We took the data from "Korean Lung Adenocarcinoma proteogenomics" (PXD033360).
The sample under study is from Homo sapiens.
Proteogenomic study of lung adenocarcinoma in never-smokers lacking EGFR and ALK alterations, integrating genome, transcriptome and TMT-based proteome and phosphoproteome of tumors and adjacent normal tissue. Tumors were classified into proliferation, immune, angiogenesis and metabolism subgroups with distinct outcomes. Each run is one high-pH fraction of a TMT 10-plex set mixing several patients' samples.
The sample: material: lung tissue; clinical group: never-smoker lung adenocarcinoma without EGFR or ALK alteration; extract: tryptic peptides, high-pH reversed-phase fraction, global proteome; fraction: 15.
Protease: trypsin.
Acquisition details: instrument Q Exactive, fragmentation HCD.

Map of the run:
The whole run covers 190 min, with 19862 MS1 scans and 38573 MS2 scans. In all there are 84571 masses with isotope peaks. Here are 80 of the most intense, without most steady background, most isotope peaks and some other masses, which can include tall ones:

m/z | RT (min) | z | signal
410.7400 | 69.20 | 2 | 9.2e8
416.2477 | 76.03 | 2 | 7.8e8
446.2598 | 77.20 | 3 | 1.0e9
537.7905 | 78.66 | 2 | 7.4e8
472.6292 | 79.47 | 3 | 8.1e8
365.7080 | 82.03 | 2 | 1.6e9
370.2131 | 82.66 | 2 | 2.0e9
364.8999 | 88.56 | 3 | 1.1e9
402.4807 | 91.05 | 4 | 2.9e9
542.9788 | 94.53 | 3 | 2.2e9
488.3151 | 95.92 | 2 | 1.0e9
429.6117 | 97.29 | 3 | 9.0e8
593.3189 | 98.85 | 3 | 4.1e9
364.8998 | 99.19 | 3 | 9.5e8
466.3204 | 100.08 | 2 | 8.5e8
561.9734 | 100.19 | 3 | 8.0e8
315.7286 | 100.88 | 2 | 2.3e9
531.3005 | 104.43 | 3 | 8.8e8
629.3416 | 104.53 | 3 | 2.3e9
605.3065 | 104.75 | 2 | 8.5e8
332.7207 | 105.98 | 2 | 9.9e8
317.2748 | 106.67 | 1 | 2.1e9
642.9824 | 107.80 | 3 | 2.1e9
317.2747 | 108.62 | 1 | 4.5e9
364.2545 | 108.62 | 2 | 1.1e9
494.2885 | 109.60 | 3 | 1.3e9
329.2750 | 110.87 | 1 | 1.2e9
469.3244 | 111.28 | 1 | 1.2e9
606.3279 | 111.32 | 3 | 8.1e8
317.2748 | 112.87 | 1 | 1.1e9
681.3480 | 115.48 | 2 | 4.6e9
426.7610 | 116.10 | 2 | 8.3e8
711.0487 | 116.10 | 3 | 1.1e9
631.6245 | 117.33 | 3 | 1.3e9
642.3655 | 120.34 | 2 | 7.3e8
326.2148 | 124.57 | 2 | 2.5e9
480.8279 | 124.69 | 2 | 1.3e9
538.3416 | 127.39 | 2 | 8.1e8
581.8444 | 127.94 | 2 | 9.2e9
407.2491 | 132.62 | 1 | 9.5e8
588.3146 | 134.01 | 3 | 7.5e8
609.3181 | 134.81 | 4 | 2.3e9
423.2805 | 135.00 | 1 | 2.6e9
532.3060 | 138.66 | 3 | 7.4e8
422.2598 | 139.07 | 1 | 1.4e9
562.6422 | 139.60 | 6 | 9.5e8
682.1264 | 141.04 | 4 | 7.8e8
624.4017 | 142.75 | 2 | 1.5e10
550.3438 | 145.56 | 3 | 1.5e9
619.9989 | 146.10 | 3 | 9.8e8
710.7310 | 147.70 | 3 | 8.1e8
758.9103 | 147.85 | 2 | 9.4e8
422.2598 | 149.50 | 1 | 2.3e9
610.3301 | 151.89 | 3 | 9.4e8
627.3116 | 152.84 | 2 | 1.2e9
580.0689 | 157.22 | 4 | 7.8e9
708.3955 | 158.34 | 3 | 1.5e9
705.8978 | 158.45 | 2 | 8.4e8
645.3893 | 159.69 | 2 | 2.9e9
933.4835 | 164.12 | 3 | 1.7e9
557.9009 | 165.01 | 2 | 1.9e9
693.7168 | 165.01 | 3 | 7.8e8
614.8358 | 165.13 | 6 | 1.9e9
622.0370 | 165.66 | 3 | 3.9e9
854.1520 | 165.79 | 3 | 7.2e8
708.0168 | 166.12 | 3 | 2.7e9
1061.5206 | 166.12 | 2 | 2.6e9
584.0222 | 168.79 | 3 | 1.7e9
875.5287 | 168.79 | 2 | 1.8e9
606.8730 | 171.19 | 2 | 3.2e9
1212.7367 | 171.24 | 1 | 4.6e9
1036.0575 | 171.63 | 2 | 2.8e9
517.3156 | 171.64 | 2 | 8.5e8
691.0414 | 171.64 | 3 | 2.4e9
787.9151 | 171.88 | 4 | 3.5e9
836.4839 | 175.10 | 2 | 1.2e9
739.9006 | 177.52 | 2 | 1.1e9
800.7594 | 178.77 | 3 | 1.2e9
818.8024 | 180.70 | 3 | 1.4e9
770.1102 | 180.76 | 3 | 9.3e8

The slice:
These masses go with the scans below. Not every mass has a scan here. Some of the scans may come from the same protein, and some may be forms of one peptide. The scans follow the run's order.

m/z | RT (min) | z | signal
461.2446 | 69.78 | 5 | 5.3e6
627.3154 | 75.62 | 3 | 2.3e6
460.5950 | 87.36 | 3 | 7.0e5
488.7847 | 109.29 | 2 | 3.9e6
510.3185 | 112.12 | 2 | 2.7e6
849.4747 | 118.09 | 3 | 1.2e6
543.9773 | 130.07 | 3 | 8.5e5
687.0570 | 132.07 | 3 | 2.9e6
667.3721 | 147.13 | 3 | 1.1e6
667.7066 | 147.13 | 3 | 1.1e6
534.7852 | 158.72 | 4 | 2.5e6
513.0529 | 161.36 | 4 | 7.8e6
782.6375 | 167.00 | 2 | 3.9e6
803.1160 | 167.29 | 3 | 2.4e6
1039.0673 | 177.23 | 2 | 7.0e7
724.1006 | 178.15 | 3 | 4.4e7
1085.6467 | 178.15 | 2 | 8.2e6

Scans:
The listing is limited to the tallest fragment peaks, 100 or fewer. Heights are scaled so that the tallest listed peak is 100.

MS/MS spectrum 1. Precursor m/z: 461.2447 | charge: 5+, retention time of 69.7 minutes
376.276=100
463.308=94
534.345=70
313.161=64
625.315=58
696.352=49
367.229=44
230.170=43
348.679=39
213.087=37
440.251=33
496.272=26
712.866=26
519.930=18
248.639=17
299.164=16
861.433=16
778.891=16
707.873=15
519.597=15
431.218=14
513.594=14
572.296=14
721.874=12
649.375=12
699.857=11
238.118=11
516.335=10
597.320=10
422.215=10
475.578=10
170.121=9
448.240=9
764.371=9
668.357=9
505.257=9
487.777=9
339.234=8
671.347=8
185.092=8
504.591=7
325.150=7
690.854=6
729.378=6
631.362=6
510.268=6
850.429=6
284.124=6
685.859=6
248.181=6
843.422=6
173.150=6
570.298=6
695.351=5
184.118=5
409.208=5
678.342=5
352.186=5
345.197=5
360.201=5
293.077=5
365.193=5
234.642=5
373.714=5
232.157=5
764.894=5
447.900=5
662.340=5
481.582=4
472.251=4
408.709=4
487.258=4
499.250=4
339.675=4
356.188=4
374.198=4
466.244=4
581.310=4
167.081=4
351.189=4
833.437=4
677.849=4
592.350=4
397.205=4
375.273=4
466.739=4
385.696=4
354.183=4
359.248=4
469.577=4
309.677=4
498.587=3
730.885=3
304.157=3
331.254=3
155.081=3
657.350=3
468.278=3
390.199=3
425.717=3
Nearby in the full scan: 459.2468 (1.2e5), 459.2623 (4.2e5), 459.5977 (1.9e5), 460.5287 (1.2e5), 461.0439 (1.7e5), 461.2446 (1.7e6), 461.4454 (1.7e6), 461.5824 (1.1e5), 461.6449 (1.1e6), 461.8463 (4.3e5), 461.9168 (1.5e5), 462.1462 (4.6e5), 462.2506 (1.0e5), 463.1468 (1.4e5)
Best match: (+229.16)-HEEAPGHRPTTNPN(+0.98)ASK(+229.16) [0.99]
Source protein: Cysteine and glycine-rich protein 1 (CSRP1, P21291)
Interpreted peaks: 155.081: PG internal | 184.118: b_1++ | 185.092: PN(+0.98)-CO internal | 213.087: PN(+0.98) internal | 230.170: intact tag | 232.157: y_2++ | 248.639: b_2++ | 284.124: PN(+0.98)A internal | 304.157: b_3-H2O++ | 313.161: b_3++ | 339.234: a_1 | 339.675: b_4-H2O++ | 348.679: b_4++ | 351.189: GHR internal | 359.248: y_1-NH3 | 367.229: b_1 | 373.714: y_5++ | 376.276: y_1 | 397.205: b_5++ | 425.717: b_6++ | 447.900: b_10+++ | 448.240: PGHR internal | 463.308: y_2 | 468.278: a_2 | 472.251: y_7-H2O++ | 481.582: b_11+++ | 496.272: b_2 | 516.335: y_3-H2O | 519.597: b_12+++ | 519.930: b_12+++ 13C | 534.345: y_3 | 572.296: b_8++ | 597.320: a_3 | 625.315: b_3 | 631.362: y_4-H2O | 649.375: y_4 | 662.340: b_10-H2O++ | 668.357: a_4 | 671.347: b_10++ | 678.342: b_4-H2O | 696.352: b_4 | 712.866: b_11-H2O++ | 721.874: b_11++ | 778.891: b_12++ | 850.429: b_6

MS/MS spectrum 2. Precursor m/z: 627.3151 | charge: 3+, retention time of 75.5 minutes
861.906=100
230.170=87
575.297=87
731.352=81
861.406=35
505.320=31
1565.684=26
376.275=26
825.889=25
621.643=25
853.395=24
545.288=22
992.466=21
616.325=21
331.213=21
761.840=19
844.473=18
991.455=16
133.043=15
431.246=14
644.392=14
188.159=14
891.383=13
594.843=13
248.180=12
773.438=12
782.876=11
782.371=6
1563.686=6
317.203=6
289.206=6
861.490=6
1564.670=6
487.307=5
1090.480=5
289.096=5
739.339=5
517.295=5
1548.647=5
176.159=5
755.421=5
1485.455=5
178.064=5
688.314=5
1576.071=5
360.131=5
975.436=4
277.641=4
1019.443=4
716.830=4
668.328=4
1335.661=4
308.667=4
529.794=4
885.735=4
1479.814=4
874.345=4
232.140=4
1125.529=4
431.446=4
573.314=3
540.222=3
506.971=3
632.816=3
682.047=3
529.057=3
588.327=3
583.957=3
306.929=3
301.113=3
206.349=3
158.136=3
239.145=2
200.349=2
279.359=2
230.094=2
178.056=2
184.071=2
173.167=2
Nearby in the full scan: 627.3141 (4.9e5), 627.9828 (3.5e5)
Best match: (+229.16)-SNNADC(+57.02)QAEREK(+229.16) [0.99]
Source protein: Tuftelin (TUFT1, Q9NNX1)
Interpreted peaks: 133.043: imm. C(cam) | 230.170: intact tag | 289.096: C(+57.02)Q internal | 289.206: a_1 | 301.113: NAD internal | 317.203: b_1 | 331.213: y_3++ | 360.131: C(+57.02)QA internal | 376.275: y_1 | 431.246: b_2 | 487.307: y_2-H2O | 505.320: y_2 | 517.295: a_3 | 545.288: b_3 | 575.297: y_7++ | 588.327: a_4 | 616.325: b_4 | 621.643: precursor-NH3+++ | 632.816: y_8++ | 644.392: y_3-NH3 | 668.328: y_9++ | 688.314: b_10++ | 731.352: b_5 | 773.438: y_4-NH3 | 782.371: y_11++ | 782.876: y_11++ 13C | 844.473: y_5-NH3 | 891.383: b_6 | 1019.443: b_7 | 1090.480: b_8 | 1335.661: y_9

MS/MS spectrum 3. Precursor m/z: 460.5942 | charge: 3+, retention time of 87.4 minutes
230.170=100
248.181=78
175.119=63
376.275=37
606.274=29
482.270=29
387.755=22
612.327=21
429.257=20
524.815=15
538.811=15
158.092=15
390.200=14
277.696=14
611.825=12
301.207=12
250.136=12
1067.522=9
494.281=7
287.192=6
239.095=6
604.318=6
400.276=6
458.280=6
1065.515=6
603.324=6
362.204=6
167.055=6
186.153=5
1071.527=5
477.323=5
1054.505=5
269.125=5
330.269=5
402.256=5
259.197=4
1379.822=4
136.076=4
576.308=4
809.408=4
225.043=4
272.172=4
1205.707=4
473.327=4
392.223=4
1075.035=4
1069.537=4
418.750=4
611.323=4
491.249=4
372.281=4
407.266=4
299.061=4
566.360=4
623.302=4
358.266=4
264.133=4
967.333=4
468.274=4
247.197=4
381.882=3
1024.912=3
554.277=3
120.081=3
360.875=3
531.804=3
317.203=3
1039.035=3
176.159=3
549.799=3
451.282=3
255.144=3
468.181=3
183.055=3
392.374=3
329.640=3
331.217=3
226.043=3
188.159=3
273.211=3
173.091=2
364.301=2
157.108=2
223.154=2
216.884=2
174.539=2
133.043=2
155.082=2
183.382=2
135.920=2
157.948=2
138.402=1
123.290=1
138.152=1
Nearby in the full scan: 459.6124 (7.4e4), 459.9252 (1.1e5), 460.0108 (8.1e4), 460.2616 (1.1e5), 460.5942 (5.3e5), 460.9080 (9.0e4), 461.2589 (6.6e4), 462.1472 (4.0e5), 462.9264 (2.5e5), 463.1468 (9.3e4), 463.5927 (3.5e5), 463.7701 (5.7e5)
Best match: (+229.16)-C(+57.02)TDK(+229.16)LER [0.80]; or anything else [0.20]
Source protein: DnaJ homolog subfamily C member 13 (DNAJC13, O75165), if the peptide is right
Interpreted peaks: 133.043: imm. C(cam) | 157.108: y_1-H2O | 158.092: y_1-NH3 | 175.119: y_1 | 230.170: intact tag | 362.204: a_1 | 387.755: y_4++ | 390.200: b_1 | 482.270: b_4++ | 491.249: b_2 | 538.811: b_5++ | 606.274: b_3

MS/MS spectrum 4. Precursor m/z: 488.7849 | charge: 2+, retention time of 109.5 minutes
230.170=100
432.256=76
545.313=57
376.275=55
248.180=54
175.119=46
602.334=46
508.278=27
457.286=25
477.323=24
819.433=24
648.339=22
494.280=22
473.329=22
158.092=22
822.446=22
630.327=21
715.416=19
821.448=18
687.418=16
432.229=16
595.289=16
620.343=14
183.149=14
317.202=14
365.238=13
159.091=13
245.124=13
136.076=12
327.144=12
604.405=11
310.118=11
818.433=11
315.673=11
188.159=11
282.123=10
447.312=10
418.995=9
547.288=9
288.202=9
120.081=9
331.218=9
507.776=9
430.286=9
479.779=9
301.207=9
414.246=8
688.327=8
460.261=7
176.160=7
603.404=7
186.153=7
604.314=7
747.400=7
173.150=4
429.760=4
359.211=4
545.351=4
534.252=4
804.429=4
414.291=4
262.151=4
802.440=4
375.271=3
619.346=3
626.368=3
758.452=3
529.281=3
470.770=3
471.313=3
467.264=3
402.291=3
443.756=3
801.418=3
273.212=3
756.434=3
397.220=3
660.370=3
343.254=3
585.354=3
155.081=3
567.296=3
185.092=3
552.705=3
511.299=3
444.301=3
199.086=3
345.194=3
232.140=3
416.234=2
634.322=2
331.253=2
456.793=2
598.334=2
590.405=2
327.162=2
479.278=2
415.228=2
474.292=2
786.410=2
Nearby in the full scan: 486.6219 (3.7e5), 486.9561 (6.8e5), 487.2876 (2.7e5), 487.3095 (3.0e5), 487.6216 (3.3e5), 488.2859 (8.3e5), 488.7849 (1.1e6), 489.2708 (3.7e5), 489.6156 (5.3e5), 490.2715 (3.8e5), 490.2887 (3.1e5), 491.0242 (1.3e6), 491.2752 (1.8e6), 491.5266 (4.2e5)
Best match: (+229.16)-SLDGLSR [0.95]
Source protein: Dual E2 ubiquitin-conjugating enzyme/E3 ubiquitin-protein ligase BIRC6 (BIRC6, Q9NR09)
Interpreted peaks: 158.092: y_1-NH3 | 175.119: y_1 | 230.170: intact tag | 245.124: y_2-NH3 | 262.151: y_2 | 317.202: b_1 | 402.291: a_2 | 414.246: y_4-H2O | 415.228: y_4-NH3 | 430.286: b_2 | 432.256: y_4 | 479.779: precursor-H2O++ | 545.313: b_3 | 547.288: y_5 | 602.334: b_4 | 660.370: y_6 | 715.416: b_5

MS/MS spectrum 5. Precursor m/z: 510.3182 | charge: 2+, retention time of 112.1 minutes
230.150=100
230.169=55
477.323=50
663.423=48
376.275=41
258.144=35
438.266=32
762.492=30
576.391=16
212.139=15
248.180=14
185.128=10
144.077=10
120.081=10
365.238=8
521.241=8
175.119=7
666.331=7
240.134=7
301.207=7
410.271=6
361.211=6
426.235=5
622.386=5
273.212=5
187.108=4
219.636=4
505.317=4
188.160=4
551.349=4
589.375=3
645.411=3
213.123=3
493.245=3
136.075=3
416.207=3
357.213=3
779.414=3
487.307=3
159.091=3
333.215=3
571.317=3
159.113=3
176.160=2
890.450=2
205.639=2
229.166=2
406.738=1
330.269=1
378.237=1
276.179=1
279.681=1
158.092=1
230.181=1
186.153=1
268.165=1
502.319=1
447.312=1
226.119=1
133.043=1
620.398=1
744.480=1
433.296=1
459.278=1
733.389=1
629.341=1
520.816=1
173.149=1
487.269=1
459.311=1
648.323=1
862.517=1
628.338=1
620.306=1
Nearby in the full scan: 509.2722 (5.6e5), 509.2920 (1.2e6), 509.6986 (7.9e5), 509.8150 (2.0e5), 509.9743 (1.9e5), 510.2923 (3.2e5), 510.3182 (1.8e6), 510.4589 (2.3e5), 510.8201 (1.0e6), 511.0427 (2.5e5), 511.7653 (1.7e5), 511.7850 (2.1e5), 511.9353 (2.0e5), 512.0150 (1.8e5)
Best match: GTVVSSIK(+229.16) [0.90]
Source protein: Synaptopodin-2 (SYNPO2, Q9UMS6)
Interpreted peaks: 159.113: VS-CO internal | 187.108: VS internal | 230.150: a_3 | 230.169: intact tag | 240.134: b_3-H2O | 258.144: b_3 | 357.213: b_4 | 376.275: y_1 | 426.235: b_5-H2O | 576.391: y_3 | 645.411: y_4-H2O | 663.423: y_4 | 744.480: y_5-H2O | 762.492: y_5

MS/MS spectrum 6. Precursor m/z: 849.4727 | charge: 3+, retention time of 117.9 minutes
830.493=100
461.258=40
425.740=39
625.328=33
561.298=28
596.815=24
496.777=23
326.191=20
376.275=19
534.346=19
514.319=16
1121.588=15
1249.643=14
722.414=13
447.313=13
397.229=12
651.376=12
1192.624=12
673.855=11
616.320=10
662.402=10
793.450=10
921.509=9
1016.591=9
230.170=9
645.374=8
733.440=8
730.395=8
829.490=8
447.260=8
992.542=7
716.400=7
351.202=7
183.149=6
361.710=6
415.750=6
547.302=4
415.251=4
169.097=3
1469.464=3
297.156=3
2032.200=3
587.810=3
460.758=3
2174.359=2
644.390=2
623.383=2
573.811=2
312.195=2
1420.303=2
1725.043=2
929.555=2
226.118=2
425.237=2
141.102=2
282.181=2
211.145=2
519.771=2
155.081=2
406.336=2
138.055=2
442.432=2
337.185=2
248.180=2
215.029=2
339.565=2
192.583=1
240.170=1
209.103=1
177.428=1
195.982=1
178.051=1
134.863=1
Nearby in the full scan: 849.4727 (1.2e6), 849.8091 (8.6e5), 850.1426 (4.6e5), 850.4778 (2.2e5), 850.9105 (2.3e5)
Best match: (+229.16)-QGVHAAGAAEAGPLASVPAQSAK(+229.16) [0.98]
Source protein: Zinc finger CCCH-type antiviral protein 1-like (ZC3HAV1L, Q96H79)
Interpreted peaks: 141.102: PA-CO internal | 155.081: GP internal | 169.097: PA internal | 183.149: PL-CO internal | 209.103: HA internal | 211.145: PL internal | 226.118: AGP internal | 230.170: intact tag | 282.181: PLA internal | 297.156: PAQ internal | 326.191: b_4++ | 361.710: b_5++ | 376.275: y_1 | 397.229: b_6++ | 415.251: b_2 | 415.750: y_6++ | 425.740: b_7++ | 447.313: y_2 | 461.258: b_8++ | 496.777: b_9++ | 514.319: b_3 | 534.346: y_3 | 561.298: b_10++ | 587.810: b_11-H2O++ | 596.815: b_11++ | 616.320: b_12-H2O++ | 623.383: a_4 | 625.328: b_12++ | 644.390: y_4-H2O | 645.374: y_4-NH3 | 651.376: b_4 | 662.402: y_4 | 673.855: b_13++ | 722.414: b_5 | 730.395: b_14++ | 733.440: y_5 | 793.450: b_6 | 830.493: y_6 | 921.509: b_8 | 929.555: y_7 | 992.542: b_9 | 1016.591: y_8 | 1121.588: b_10 | 1192.624: b_11 | 1249.643: b_12

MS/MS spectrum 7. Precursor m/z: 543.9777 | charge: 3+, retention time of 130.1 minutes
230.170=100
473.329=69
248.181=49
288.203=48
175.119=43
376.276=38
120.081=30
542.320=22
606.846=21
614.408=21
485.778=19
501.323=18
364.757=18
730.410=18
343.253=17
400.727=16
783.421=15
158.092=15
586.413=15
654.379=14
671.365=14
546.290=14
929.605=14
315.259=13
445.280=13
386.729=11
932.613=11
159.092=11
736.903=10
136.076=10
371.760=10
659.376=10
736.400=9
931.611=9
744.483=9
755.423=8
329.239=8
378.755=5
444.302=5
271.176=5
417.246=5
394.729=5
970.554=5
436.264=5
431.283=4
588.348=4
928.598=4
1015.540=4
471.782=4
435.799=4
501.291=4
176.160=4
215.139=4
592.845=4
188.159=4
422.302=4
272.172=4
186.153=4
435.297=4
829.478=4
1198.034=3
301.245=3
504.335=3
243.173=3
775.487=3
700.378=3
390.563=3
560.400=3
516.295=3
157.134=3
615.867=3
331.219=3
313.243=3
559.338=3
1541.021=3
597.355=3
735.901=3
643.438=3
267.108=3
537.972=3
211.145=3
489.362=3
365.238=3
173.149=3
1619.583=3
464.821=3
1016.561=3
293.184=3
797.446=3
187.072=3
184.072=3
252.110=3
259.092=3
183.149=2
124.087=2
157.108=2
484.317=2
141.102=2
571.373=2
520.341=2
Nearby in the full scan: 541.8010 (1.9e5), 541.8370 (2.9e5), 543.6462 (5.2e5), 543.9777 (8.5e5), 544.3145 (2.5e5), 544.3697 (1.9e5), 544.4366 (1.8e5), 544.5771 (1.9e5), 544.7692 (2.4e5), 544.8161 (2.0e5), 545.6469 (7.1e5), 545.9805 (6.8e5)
Best match: (+229.16)-VREGEVALEELR as its M+1 isotope [0.99]
Source protein: Tuftelin (TUFT1, Q9NNX1)
Interpreted peaks: 157.108: y_1-H2O | 158.092: y_1-NH3 | 175.119: y_1 | 230.170: intact tag | 243.173: b_2++ | 271.176: y_2-NH3 | 288.203: y_2 | 301.245: a_1 | 329.239: b_1 | 400.727: b_5++ | 417.246: y_3 | 485.778: b_7++ | 537.972: precursor-NH3+++ | 542.320: b_8++ | 546.290: y_4 | 597.355: b_3-NH3 | 606.846: b_9++ | 654.379: b_4-NH3 | 659.376: y_5 | 671.365: b_10++ | 730.410: y_6 | 783.421: b_5-NH3 | 829.478: y_7 | 970.554: b_7 | 1015.540: y_9

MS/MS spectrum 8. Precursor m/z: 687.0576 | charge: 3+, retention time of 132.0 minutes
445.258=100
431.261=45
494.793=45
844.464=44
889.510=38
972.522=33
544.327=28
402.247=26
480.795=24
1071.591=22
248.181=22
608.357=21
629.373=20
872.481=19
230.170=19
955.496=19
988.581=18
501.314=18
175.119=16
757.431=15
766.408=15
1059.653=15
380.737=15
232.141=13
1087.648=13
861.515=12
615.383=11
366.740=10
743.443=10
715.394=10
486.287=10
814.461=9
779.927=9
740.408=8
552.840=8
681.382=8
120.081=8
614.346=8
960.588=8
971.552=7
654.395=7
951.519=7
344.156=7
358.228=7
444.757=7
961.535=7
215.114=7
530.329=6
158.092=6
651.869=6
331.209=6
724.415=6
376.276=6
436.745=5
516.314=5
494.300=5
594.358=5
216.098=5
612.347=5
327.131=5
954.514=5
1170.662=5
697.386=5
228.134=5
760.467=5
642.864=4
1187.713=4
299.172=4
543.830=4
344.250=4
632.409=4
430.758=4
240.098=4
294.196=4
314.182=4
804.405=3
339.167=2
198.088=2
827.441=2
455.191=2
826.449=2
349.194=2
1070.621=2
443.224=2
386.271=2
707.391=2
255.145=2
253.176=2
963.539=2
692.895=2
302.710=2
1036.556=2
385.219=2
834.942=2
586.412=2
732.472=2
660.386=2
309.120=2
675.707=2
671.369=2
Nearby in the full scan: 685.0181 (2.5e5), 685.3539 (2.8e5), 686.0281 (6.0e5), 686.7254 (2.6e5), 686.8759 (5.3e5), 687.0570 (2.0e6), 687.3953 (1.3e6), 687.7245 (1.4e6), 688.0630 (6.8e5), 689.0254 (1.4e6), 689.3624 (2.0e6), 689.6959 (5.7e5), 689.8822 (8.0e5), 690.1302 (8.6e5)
Best match: (+229.16)-RFVQEVVQSQQVAVGR [0.99]
Source protein: Rho guanine nucleotide exchange factor 1 (ARHGEF1, Q92888)
Interpreted peaks: 120.081: imm. F | 158.092: y_1-NH3 | 175.119: y_1 | 198.088: QS-H2O internal | 215.114: y_2-NH3 | 216.098: QS internal | 228.134: VQ internal | 230.170: intact tag | 232.141: y_2 | 299.172: QVA internal | 314.182: y_3-NH3 | 331.209: y_3 | 344.156: QSQ internal | 380.737: b_4++ | 385.219: y_4-NH3 | 386.271: b_1 | 402.247: y_4 | 436.745: b_5-NH3++ | 443.224: VQSQ internal | 445.258: b_5++ | 494.793: b_6++ | 501.314: y_5 | 516.314: b_2-NH3 | 544.327: b_7++ | 608.357: b_8++ | 612.347: y_6-NH3 | 615.383: b_3-NH3 | 629.373: y_6 | 632.409: b_3 | 642.864: b_9-H2O++ | 651.869: b_9++ | 681.382: precursor-NH3+++ | 707.391: b_10-NH3++ | 732.472: a_4 | 740.408: y_7-NH3 | 743.443: b_4-NH3 | 757.431: y_7 | 760.467: b_4 | 779.927: b_11++ | 826.449: y_8-H2O | 827.441: y_8-NH3 | 844.464: y_8 | 861.515: a_5 | 872.481: b_5-NH3 | 889.510: b_5 | 954.514: y_9-H2O | 955.496: y_9-NH3 | 960.588: a_6 | 971.552: b_6-NH3 | 972.522: y_9 | 988.581: b_6 | 1059.653: a_7 | 1070.621: b_7-NH3 | 1071.591: y_10 | 1087.648: b_7 | 1170.662: y_11

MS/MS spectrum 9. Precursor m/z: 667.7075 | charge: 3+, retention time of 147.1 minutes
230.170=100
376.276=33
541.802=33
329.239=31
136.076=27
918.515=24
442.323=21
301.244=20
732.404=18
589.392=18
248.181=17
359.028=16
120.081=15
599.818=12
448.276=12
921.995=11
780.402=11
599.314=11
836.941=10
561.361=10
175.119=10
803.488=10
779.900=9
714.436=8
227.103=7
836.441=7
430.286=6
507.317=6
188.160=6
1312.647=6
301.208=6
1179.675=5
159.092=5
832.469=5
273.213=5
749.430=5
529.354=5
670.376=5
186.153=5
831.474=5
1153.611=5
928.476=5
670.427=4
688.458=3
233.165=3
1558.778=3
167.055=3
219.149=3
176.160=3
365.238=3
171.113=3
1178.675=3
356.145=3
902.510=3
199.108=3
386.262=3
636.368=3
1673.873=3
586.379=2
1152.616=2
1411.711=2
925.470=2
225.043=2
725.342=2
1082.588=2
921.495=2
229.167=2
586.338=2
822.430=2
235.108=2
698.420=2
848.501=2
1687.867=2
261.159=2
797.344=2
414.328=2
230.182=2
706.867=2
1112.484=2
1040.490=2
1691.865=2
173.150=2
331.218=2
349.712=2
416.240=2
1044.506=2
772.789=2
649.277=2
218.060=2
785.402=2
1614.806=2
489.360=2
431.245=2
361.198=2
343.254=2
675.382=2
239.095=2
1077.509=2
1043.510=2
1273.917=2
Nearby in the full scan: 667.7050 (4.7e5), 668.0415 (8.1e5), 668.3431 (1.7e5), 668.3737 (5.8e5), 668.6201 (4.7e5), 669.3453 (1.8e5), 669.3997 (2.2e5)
Best match: (+229.16)-VIFVDDYAVGC(+57.02)RK(+229.16) as its M+1 isotope [0.99]
Source protein: Dual E2 ubiquitin-conjugating enzyme/E3 ubiquitin-protein ligase BIRC6 (BIRC6, Q9NR09)
Interpreted peaks: 120.081: imm. F | 136.076: imm. Y | 171.113: AV internal | 218.060: GC(+57.02) internal | 230.170: intact tag | 233.165: IF-CO internal | 235.108: YA internal | 261.159: IF internal | 301.244: a_1 | 329.239: b_1 | 376.276: y_1 | 414.328: a_2 | 416.240: y_5-NH3++ | 442.323: b_2 | 541.802: y_7++ | 589.392: b_3 | 599.314: y_8++ | 599.818: y_8++ 13C | 675.382: y_3-NH3 | 688.458: b_4 | 732.404: y_4-NH3 | 749.430: y_4 | 779.900: y_11++ | 780.402: y_11++ 13C | 803.488: b_5 | 831.474: y_5-NH3 | 836.441: y_12++ | 836.941: y_12++ 13C | 848.501: y_5 | 902.510: y_6-NH3 | 918.515: b_6 | 1082.588: y_7 | 1152.616: b_8 | 1153.611: b_8 13C | 1312.647: y_9 | 1411.711: y_10 | 1558.778: y_11

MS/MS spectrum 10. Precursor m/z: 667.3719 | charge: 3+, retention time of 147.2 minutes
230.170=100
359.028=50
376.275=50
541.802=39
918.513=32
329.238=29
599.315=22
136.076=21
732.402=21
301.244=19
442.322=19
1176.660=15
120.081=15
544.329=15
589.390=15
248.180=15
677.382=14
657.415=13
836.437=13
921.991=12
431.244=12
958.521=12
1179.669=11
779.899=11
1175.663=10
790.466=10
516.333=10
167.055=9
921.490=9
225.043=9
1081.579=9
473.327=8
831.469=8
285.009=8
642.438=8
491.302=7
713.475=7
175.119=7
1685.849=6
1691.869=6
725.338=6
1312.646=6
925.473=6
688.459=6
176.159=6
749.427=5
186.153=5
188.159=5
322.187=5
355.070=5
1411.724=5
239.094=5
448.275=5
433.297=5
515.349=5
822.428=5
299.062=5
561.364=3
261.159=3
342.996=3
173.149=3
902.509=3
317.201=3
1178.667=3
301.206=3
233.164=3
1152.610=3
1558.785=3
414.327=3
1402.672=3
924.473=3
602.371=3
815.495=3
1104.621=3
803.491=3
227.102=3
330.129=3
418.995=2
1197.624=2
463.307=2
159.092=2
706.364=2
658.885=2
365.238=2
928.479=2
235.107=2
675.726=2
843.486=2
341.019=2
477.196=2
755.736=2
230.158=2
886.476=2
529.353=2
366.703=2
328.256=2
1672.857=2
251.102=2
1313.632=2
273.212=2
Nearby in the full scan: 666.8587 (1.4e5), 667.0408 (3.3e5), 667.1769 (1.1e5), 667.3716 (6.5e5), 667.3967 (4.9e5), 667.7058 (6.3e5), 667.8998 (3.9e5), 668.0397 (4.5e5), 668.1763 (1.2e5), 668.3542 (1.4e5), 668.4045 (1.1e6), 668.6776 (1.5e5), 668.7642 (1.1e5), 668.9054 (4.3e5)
Best match: (+229.16)-VIFVDDYAVGC(+57.02)RK(+229.16) [0.99]
Source protein: Dual E2 ubiquitin-conjugating enzyme/E3 ubiquitin-protein ligase BIRC6 (BIRC6, Q9NR09)
Interpreted peaks: 120.081: imm. F | 136.076: imm. Y | 230.170: intact tag | 233.164: IF-CO internal | 235.107: YA internal | 261.159: IF internal | 301.244: a_1 | 329.238: b_1 | 330.129: VDD internal | 366.703: y_4-NH3++ | 376.275: y_1 | 414.327: a_2 | 442.322: b_2 | 477.196: FVDD internal | 515.349: y_2-NH3 | 541.802: y_7++ | 589.390: b_3 | 599.315: y_8++ | 688.459: b_4 | 706.364: y_10++ | 732.402: y_4-NH3 | 749.427: y_4 | 779.899: y_11++ | 803.491: b_5 | 831.469: y_5-NH3 | 836.437: y_12++ | 902.509: y_6-NH3 | 918.513: b_6 | 1081.579: b_7 | 1152.610: b_8 | 1197.624: y_8 | 1312.646: y_9 | 1411.724: y_10 | 1558.785: y_11

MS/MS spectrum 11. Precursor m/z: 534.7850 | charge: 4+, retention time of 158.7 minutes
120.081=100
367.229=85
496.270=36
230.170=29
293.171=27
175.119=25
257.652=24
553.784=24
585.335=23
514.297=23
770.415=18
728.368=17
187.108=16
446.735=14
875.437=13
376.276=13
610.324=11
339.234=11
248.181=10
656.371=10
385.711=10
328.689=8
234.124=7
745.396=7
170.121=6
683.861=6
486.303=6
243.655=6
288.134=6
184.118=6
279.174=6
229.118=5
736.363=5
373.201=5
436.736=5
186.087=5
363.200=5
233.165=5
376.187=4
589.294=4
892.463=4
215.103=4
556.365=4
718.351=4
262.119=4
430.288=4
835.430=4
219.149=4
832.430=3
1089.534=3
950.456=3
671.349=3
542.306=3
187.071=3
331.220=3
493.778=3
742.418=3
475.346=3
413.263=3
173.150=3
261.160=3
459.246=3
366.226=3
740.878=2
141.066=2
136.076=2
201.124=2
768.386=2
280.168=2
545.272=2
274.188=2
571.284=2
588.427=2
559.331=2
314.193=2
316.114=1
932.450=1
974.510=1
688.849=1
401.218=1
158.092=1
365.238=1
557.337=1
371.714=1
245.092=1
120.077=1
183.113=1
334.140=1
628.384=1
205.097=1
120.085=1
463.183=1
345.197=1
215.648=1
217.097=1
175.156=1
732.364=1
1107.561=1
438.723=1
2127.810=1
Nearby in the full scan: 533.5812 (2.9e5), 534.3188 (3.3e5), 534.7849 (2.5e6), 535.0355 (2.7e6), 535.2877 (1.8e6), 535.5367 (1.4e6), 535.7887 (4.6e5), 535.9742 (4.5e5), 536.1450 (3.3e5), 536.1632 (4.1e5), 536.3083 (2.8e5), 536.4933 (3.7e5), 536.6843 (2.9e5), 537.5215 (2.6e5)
Best match: (+229.16)-HFAANFLDVFGEEVRR [0.99]
Source protein: SH2B adapter protein 2 (SH2B2, O14492)
Interpreted peaks: 120.081: imm. F | 158.092: y_1-NH3 | 175.119: y_1 | 184.118: b_1++ | 186.087: AN internal | 187.071: GE internal | 187.108: DV-CO internal | 201.124: LD-CO internal | 205.097: FG internal | 215.103: DV internal | 215.648: y_3++ | 229.118: LD internal | 230.170: intact tag | 233.165: FL-CO internal | 234.124: NF-CO internal | 257.652: b_2++ | 261.160: FL internal | 262.119: NF internal | 280.168: y_4++ | 293.171: b_3++ | 314.193: y_2-NH3 | 316.114: GEE internal | 328.689: b_4++ | 331.220: y_2 | 334.140: FGE internal | 339.234: a_1 | 367.229: b_1 | 373.201: y_6++ | 376.187: FLD internal | 385.711: b_5++ | 413.263: y_3-NH3 | 430.288: y_3 | 446.735: y_7++ | 459.246: b_6++ | 463.183: FGEE internal | 486.303: a_2 | 496.270: y_8++ | 514.297: b_2 | 542.306: y_4-NH3 | 545.272: y_9-NH3++ | 553.784: y_9++ | 557.337: a_3 | 559.331: y_4 | 585.335: b_3 | 610.324: y_10++ | 656.371: b_4 | 671.349: y_5-NH3 | 683.861: y_11++ | 728.368: y_6-NH3 | 732.364: y_12-NH3++ | 740.878: y_12++ | 742.418: a_5 | 745.396: y_6 | 770.415: b_5 | 875.437: y_7-NH3 | 892.463: y_7 | 974.510: y_8-NH3 | 1089.534: y_9-NH3

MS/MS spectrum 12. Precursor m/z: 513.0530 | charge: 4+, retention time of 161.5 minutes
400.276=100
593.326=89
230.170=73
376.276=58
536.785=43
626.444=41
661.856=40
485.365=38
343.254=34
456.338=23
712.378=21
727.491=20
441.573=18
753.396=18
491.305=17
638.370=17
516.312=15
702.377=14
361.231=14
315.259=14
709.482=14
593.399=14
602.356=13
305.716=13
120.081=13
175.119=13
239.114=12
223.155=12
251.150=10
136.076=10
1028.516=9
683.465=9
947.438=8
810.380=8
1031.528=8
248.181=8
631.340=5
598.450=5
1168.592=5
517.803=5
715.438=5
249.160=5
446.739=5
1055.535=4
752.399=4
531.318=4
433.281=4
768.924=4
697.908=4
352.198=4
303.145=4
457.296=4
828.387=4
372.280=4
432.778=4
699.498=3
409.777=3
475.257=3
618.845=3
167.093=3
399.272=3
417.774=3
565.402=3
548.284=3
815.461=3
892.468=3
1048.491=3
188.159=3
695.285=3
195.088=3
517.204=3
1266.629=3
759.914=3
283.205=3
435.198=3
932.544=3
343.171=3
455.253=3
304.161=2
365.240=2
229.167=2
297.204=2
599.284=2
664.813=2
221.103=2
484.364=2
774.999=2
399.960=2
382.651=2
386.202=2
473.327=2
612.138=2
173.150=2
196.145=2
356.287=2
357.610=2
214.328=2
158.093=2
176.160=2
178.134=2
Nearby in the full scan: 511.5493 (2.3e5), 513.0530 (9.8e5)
Best match: (+229.16)-LGILTHLYRDFDK(+229.16) [0.99]
Source protein: N-acetyl-D-glucosamine kinase (NAGK, Q9UJ70)
Interpreted peaks: 120.081: imm. F | 136.076: imm. Y | 221.103: TH-H2O internal | 223.155: HL-CO internal | 230.170: intact tag | 239.114: TH internal | 251.150: HL internal | 315.259: a_1 | 343.254: b_1 | 352.198: LTH internal | 372.280: a_2 | 376.276: y_1 | 400.276: b_2 | 432.778: b_6++ | 435.198: YRD internal | 441.573: y_8+++ | 446.739: y_5-NH3++ | 455.253: y_5++ | 475.257: y_9+++ | 485.365: a_3 | 491.305: y_2 | 536.785: y_6++ | 548.284: LYRD internal | 593.326: y_7++ | 598.450: a_4 | 626.444: b_4 | 638.370: y_3 | 661.856: y_8++ | 697.908: b_10-NH3++ | 699.498: a_5 | 709.482: b_5-H2O | 712.378: y_9++ | 727.491: b_5 | 753.396: y_4 | 759.914: y_10-H2O++ | 768.924: y_10++ | 892.468: y_5-NH3 | 1055.535: y_6-NH3
Likely also present: (+229.16)-LLHQLADLVER (3+, m/z 512.64): 175.119: y_1 | 304.161: y_2 | 456.338: b_2 | 516.312: y_4 | 593.399: b_3 | 631.340: y_5 | 702.377: y_6 | 815.461: y_7

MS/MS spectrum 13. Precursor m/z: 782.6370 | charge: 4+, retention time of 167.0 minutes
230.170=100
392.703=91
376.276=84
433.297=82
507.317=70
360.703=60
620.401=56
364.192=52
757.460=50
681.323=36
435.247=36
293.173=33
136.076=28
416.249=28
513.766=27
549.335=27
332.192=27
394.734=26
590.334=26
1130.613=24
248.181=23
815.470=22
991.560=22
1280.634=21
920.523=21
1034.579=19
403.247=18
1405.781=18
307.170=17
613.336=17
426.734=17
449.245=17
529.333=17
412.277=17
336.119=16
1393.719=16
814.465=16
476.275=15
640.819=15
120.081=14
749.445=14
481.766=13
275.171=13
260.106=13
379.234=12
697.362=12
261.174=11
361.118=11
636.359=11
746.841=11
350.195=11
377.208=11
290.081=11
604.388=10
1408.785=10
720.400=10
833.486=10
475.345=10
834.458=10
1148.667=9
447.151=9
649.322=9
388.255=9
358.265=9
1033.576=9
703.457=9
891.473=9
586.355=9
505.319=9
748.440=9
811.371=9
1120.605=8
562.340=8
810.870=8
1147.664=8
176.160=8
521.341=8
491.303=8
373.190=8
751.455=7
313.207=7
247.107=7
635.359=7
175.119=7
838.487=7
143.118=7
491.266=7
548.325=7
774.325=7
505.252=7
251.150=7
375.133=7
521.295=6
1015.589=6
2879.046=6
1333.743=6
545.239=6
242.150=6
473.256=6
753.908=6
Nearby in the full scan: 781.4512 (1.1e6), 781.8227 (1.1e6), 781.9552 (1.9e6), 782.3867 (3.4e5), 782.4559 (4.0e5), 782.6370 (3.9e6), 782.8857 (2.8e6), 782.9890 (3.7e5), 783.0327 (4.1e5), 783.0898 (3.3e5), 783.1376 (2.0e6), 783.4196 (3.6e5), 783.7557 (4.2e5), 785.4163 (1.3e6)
Best match: (+229.16)-M(+15.99)VHNGIEYGDMQLIC(+57.02)EAYHLMK(+229.16) as its M+1 isotope [0.99]
Source protein: 6-phosphogluconate dehydrogenase, decarboxylating (PGD, P52209)
Interpreted peaks: 136.076: imm. Y | 230.170: intact tag | 307.170: b_3++ | 336.119: YGD internal | 358.265: y_1-H2O | 361.118: C(+57.02)EA internal | 364.192: b_4++ | 373.190: MQL internal | 375.133: DMQ internal | 376.276: y_1 | 377.208: b_1 | 379.234: y_4++ | 392.703: b_5++ | 412.277: b_2-CH4SO | 449.245: b_6++ | 476.275: b_2 | 505.252: b_7-NH3++ | 507.317: y_2 | 513.766: b_7++ | 549.335: b_3-CH4SO | 613.336: b_3 | 620.401: y_3 | 640.819: y_8++ | 681.323: b_10++ | 697.362: y_9++ | 720.400: b_5-CH4SO | 746.841: b_11++ | 753.908: y_10++ | 757.460: y_4 | 810.870: b_12++ | 811.371: b_12++ 13C | 833.486: b_6-CH4SO | 920.523: y_5 | 991.560: y_6 | 1120.605: y_7 | 1280.634: y_8 | 1393.719: y_9

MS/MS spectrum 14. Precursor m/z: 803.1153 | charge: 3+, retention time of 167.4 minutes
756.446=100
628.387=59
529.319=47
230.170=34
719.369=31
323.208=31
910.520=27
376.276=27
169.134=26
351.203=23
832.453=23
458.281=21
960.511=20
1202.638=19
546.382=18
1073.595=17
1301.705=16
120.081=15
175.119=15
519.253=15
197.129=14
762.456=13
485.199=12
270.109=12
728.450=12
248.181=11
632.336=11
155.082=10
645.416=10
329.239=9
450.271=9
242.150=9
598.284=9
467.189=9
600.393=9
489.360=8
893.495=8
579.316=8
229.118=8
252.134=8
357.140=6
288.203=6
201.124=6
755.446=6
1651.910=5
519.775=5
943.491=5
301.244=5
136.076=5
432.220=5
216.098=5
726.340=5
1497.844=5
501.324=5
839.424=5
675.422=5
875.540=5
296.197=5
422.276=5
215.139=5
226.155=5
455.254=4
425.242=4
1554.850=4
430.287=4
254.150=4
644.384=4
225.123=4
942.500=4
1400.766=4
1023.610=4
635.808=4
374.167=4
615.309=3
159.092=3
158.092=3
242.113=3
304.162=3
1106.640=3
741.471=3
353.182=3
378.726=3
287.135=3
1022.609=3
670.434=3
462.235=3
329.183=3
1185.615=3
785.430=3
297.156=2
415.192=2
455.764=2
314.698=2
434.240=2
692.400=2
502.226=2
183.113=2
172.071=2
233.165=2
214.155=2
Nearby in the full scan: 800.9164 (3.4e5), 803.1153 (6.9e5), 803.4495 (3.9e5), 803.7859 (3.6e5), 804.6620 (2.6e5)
Best match: (+229.16)-VEAVQPGPVVELQLSLSQER [0.99]
Source protein: Synaptopodin-2 (SYNPO2, Q9UMS6)
Interpreted peaks: 155.082: PG internal | 158.092: y_1-NH3 | 169.134: PV-CO internal | 175.119: y_1 | 183.113: LS-H2O internal | 197.129: PV internal | 201.124: LS internal | 214.155: LQ-CO internal | 216.098: SQ internal | 229.118: VE internal | 230.170: intact tag | 242.150: LQ internal | 252.134: PGP internal | 254.150: GPV internal | 287.135: y_2-NH3 | 296.197: PVV internal | 301.244: a_1 | 304.162: y_2 | 329.183: QLS internal | 329.239: b_1 | 351.203: PGPV internal | 415.192: y_3-NH3 | 425.242: PVVE internal | 430.287: a_2 | 432.220: y_3 | 450.271: PGPVV internal | 458.281: b_2 | 501.324: a_3 | 502.226: y_4-NH3 | 519.253: y_4 | 529.319: b_3 | 579.316: PGPVVE internal | 600.393: a_4 | 615.309: y_5-NH3 | 628.387: b_4 | 632.336: y_5 | 719.369: y_6 | 728.450: a_5 | 756.446: b_5 | 832.453: y_7 | 893.495: b_7-NH3 | 910.520: b_7 | 942.500: y_8-H2O | 943.491: y_8-NH3 | 960.511: y_8 | 1073.595: y_9 | 1106.640: b_9 | 1185.615: y_10-NH3 | 1202.638: y_10 | 1301.705: y_11 | 1400.766: y_12 | 1554.850: y_14 | 1651.910: y_15

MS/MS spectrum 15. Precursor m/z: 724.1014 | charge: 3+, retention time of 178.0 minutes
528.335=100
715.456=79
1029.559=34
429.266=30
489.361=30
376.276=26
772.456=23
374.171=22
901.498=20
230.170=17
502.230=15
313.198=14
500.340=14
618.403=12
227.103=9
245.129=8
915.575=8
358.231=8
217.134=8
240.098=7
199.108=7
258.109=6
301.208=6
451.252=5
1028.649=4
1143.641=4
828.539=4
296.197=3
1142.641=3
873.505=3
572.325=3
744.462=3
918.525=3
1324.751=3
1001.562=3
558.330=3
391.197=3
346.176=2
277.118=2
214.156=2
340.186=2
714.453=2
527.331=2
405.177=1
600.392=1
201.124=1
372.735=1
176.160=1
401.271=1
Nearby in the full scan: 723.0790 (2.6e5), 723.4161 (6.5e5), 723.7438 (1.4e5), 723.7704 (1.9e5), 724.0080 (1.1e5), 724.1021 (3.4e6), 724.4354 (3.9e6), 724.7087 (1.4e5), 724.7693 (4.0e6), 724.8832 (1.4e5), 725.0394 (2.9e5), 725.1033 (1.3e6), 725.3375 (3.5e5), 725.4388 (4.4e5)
Best match: (+229.16)-AQVPFEQILSLPELK(+229.16) [0.99]
Source protein: Calcium and integrin-binding protein 1 (CIB1, Q99828)
Interpreted peaks: 199.108: PE-CO internal | 201.124: LS internal | 217.134: PF-CO internal | 227.103: PE internal | 230.170: intact tag | 240.098: EQ-H2O internal | 245.129: PF internal | 258.109: EQ internal | 277.118: FE internal | 301.208: b_1 | 340.186: LPE internal | 358.231: y_4++ | 374.171: PFE internal | 376.276: y_1 | 401.271: a_2 | 405.177: FEQ internal | 429.266: b_2 | 489.361: y_2 | 500.340: a_3 | 502.230: PFEQ internal | 528.335: b_3 | 600.392: y_3-H2O | 618.403: y_3 | 715.456: y_4 | 744.462: a_5 | 772.456: b_5 | 828.539: y_5 | 873.505: a_6 | 901.498: b_6 | 915.575: y_6 | 1001.562: a_7 | 1028.649: y_7 | 1029.559: b_7 | 1142.641: b_8 | 1143.641: b_8 13C | 1324.751: b_10-H2O

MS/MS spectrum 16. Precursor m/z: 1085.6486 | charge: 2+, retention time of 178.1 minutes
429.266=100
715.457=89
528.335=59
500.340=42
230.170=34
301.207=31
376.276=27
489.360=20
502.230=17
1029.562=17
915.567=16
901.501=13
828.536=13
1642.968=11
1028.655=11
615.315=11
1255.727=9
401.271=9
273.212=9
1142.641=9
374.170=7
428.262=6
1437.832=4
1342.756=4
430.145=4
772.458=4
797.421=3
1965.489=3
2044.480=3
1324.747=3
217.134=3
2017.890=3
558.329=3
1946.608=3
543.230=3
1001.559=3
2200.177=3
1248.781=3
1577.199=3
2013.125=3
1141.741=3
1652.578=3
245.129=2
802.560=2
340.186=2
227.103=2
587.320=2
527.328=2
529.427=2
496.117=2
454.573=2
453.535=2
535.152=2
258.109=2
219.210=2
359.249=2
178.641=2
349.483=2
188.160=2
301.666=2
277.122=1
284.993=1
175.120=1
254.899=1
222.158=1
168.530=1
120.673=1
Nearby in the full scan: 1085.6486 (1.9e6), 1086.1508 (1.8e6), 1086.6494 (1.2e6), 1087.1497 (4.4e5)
The same neutral mass as scan 15, at another charge and at about the same time. Shared peaks include scan 15's b_7, b_8, y_1, y_2, y_4, y_5, y_6 and y_7.
Best match: (+229.16)-AQVPFEQILSLPELK(+229.16) [0.99]
Source protein: Calcium and integrin-binding protein 1 (CIB1, Q99828)
Interpreted peaks: 217.134: PF-CO internal | 227.103: PE internal | 230.170: intact tag | 245.129: PF internal | 258.109: EQ internal | 273.212: a_1 | 301.207: b_1 | 340.186: LPE internal | 359.249: y_1-NH3 | 374.170: PFE internal | 376.276: y_1 | 401.271: a_2 | 429.266: b_2 | 489.360: y_2 | 500.340: a_3 | 502.230: PFEQ internal | 528.335: b_3 | 615.315: PFEQI internal | 715.457: y_4 | 772.458: b_5 | 828.536: y_5 | 901.501: b_6 | 915.567: y_6 | 1001.559: a_7 | 1028.655: y_7 | 1029.562: b_7 | 1141.741: y_8 | 1142.641: b_8 | 1255.727: b_9 | 1324.747: b_10-H2O | 1342.756: b_10 | 1437.832: b_11-H2O | 1642.968: y_12

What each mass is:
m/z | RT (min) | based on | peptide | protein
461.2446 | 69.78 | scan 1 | (+229.16)-HEEAPGHRPTTNPN(+0.98)ASK(+229.16) | CSRP1
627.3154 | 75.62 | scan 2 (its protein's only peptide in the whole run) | (+229.16)-SNNADC(+57.02)QAEREK(+229.16) | TUFT1 (rests on one peptide)
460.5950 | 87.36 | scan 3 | (+229.16)-C(+57.02)TDK(+229.16)LER (uncertain) | DNAJC13, if the peptide is right
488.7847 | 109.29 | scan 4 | (+229.16)-SLDGLSR | BIRC6
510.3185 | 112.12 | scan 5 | GTVVSSIK(+229.16) | SYNPO2
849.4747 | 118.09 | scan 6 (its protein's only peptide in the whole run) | (+229.16)-QGVHAAGAAEAGPLASVPAQSAK(+229.16) | ZC3HAV1L (rests on one peptide)
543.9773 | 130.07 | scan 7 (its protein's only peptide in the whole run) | (+229.16)-VREGEVALEELR as its M+1 isotope | TUFT1 (rests on one peptide)
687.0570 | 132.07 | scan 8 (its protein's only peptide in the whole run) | (+229.16)-RFVQEVVQSQQVAVGR | ARHGEF1 (rests on one peptide)
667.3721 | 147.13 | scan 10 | (+229.16)-VIFVDDYAVGC(+57.02)RK(+229.16) | BIRC6
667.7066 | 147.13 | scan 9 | (+229.16)-VIFVDDYAVGC(+57.02)RK(+229.16) as its M+1 isotope | BIRC6
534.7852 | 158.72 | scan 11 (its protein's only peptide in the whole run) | (+229.16)-HFAANFLDVFGEEVRR | SH2B2 (rests on one peptide)
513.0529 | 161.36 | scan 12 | (+229.16)-LGILTHLYRDFDK(+229.16) | NAGK
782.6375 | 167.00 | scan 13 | (+229.16)-M(+15.99)VHNGIEYGDMQLIC(+57.02)EAYHLMK(+229.16) as its M+1 isotope | PGD
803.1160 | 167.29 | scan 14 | (+229.16)-VEAVQPGPVVELQLSLSQER | SYNPO2
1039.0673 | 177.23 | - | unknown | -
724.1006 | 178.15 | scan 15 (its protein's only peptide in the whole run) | (+229.16)-AQVPFEQILSLPELK(+229.16) | CIB1 (rests on one peptide)
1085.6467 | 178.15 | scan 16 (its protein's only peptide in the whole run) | (+229.16)-AQVPFEQILSLPELK(+229.16) | CIB1 (rests on one peptide)

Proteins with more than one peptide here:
- Scans 2 and 7: 2 peptides of Tuftelin (TUFT1, Q9NNX1). These scans cover residues 250-273 of its 390 residues.
- Scans 4, 9 and 10: 2 peptides of Dual E2 ubiquitin-conjugating enzyme/E3 ubiquitin-protein ligase BIRC6 (BIRC6, Q9NR09). These scans cover residues 126-138 and 590-596 of its 4857 residues.
- Scans 5 and 14: 2 peptides of Synaptopodin-2 (SYNPO2, Q9UMS6). These scans cover residues 188-207 and 800-807 of its 1093 residues.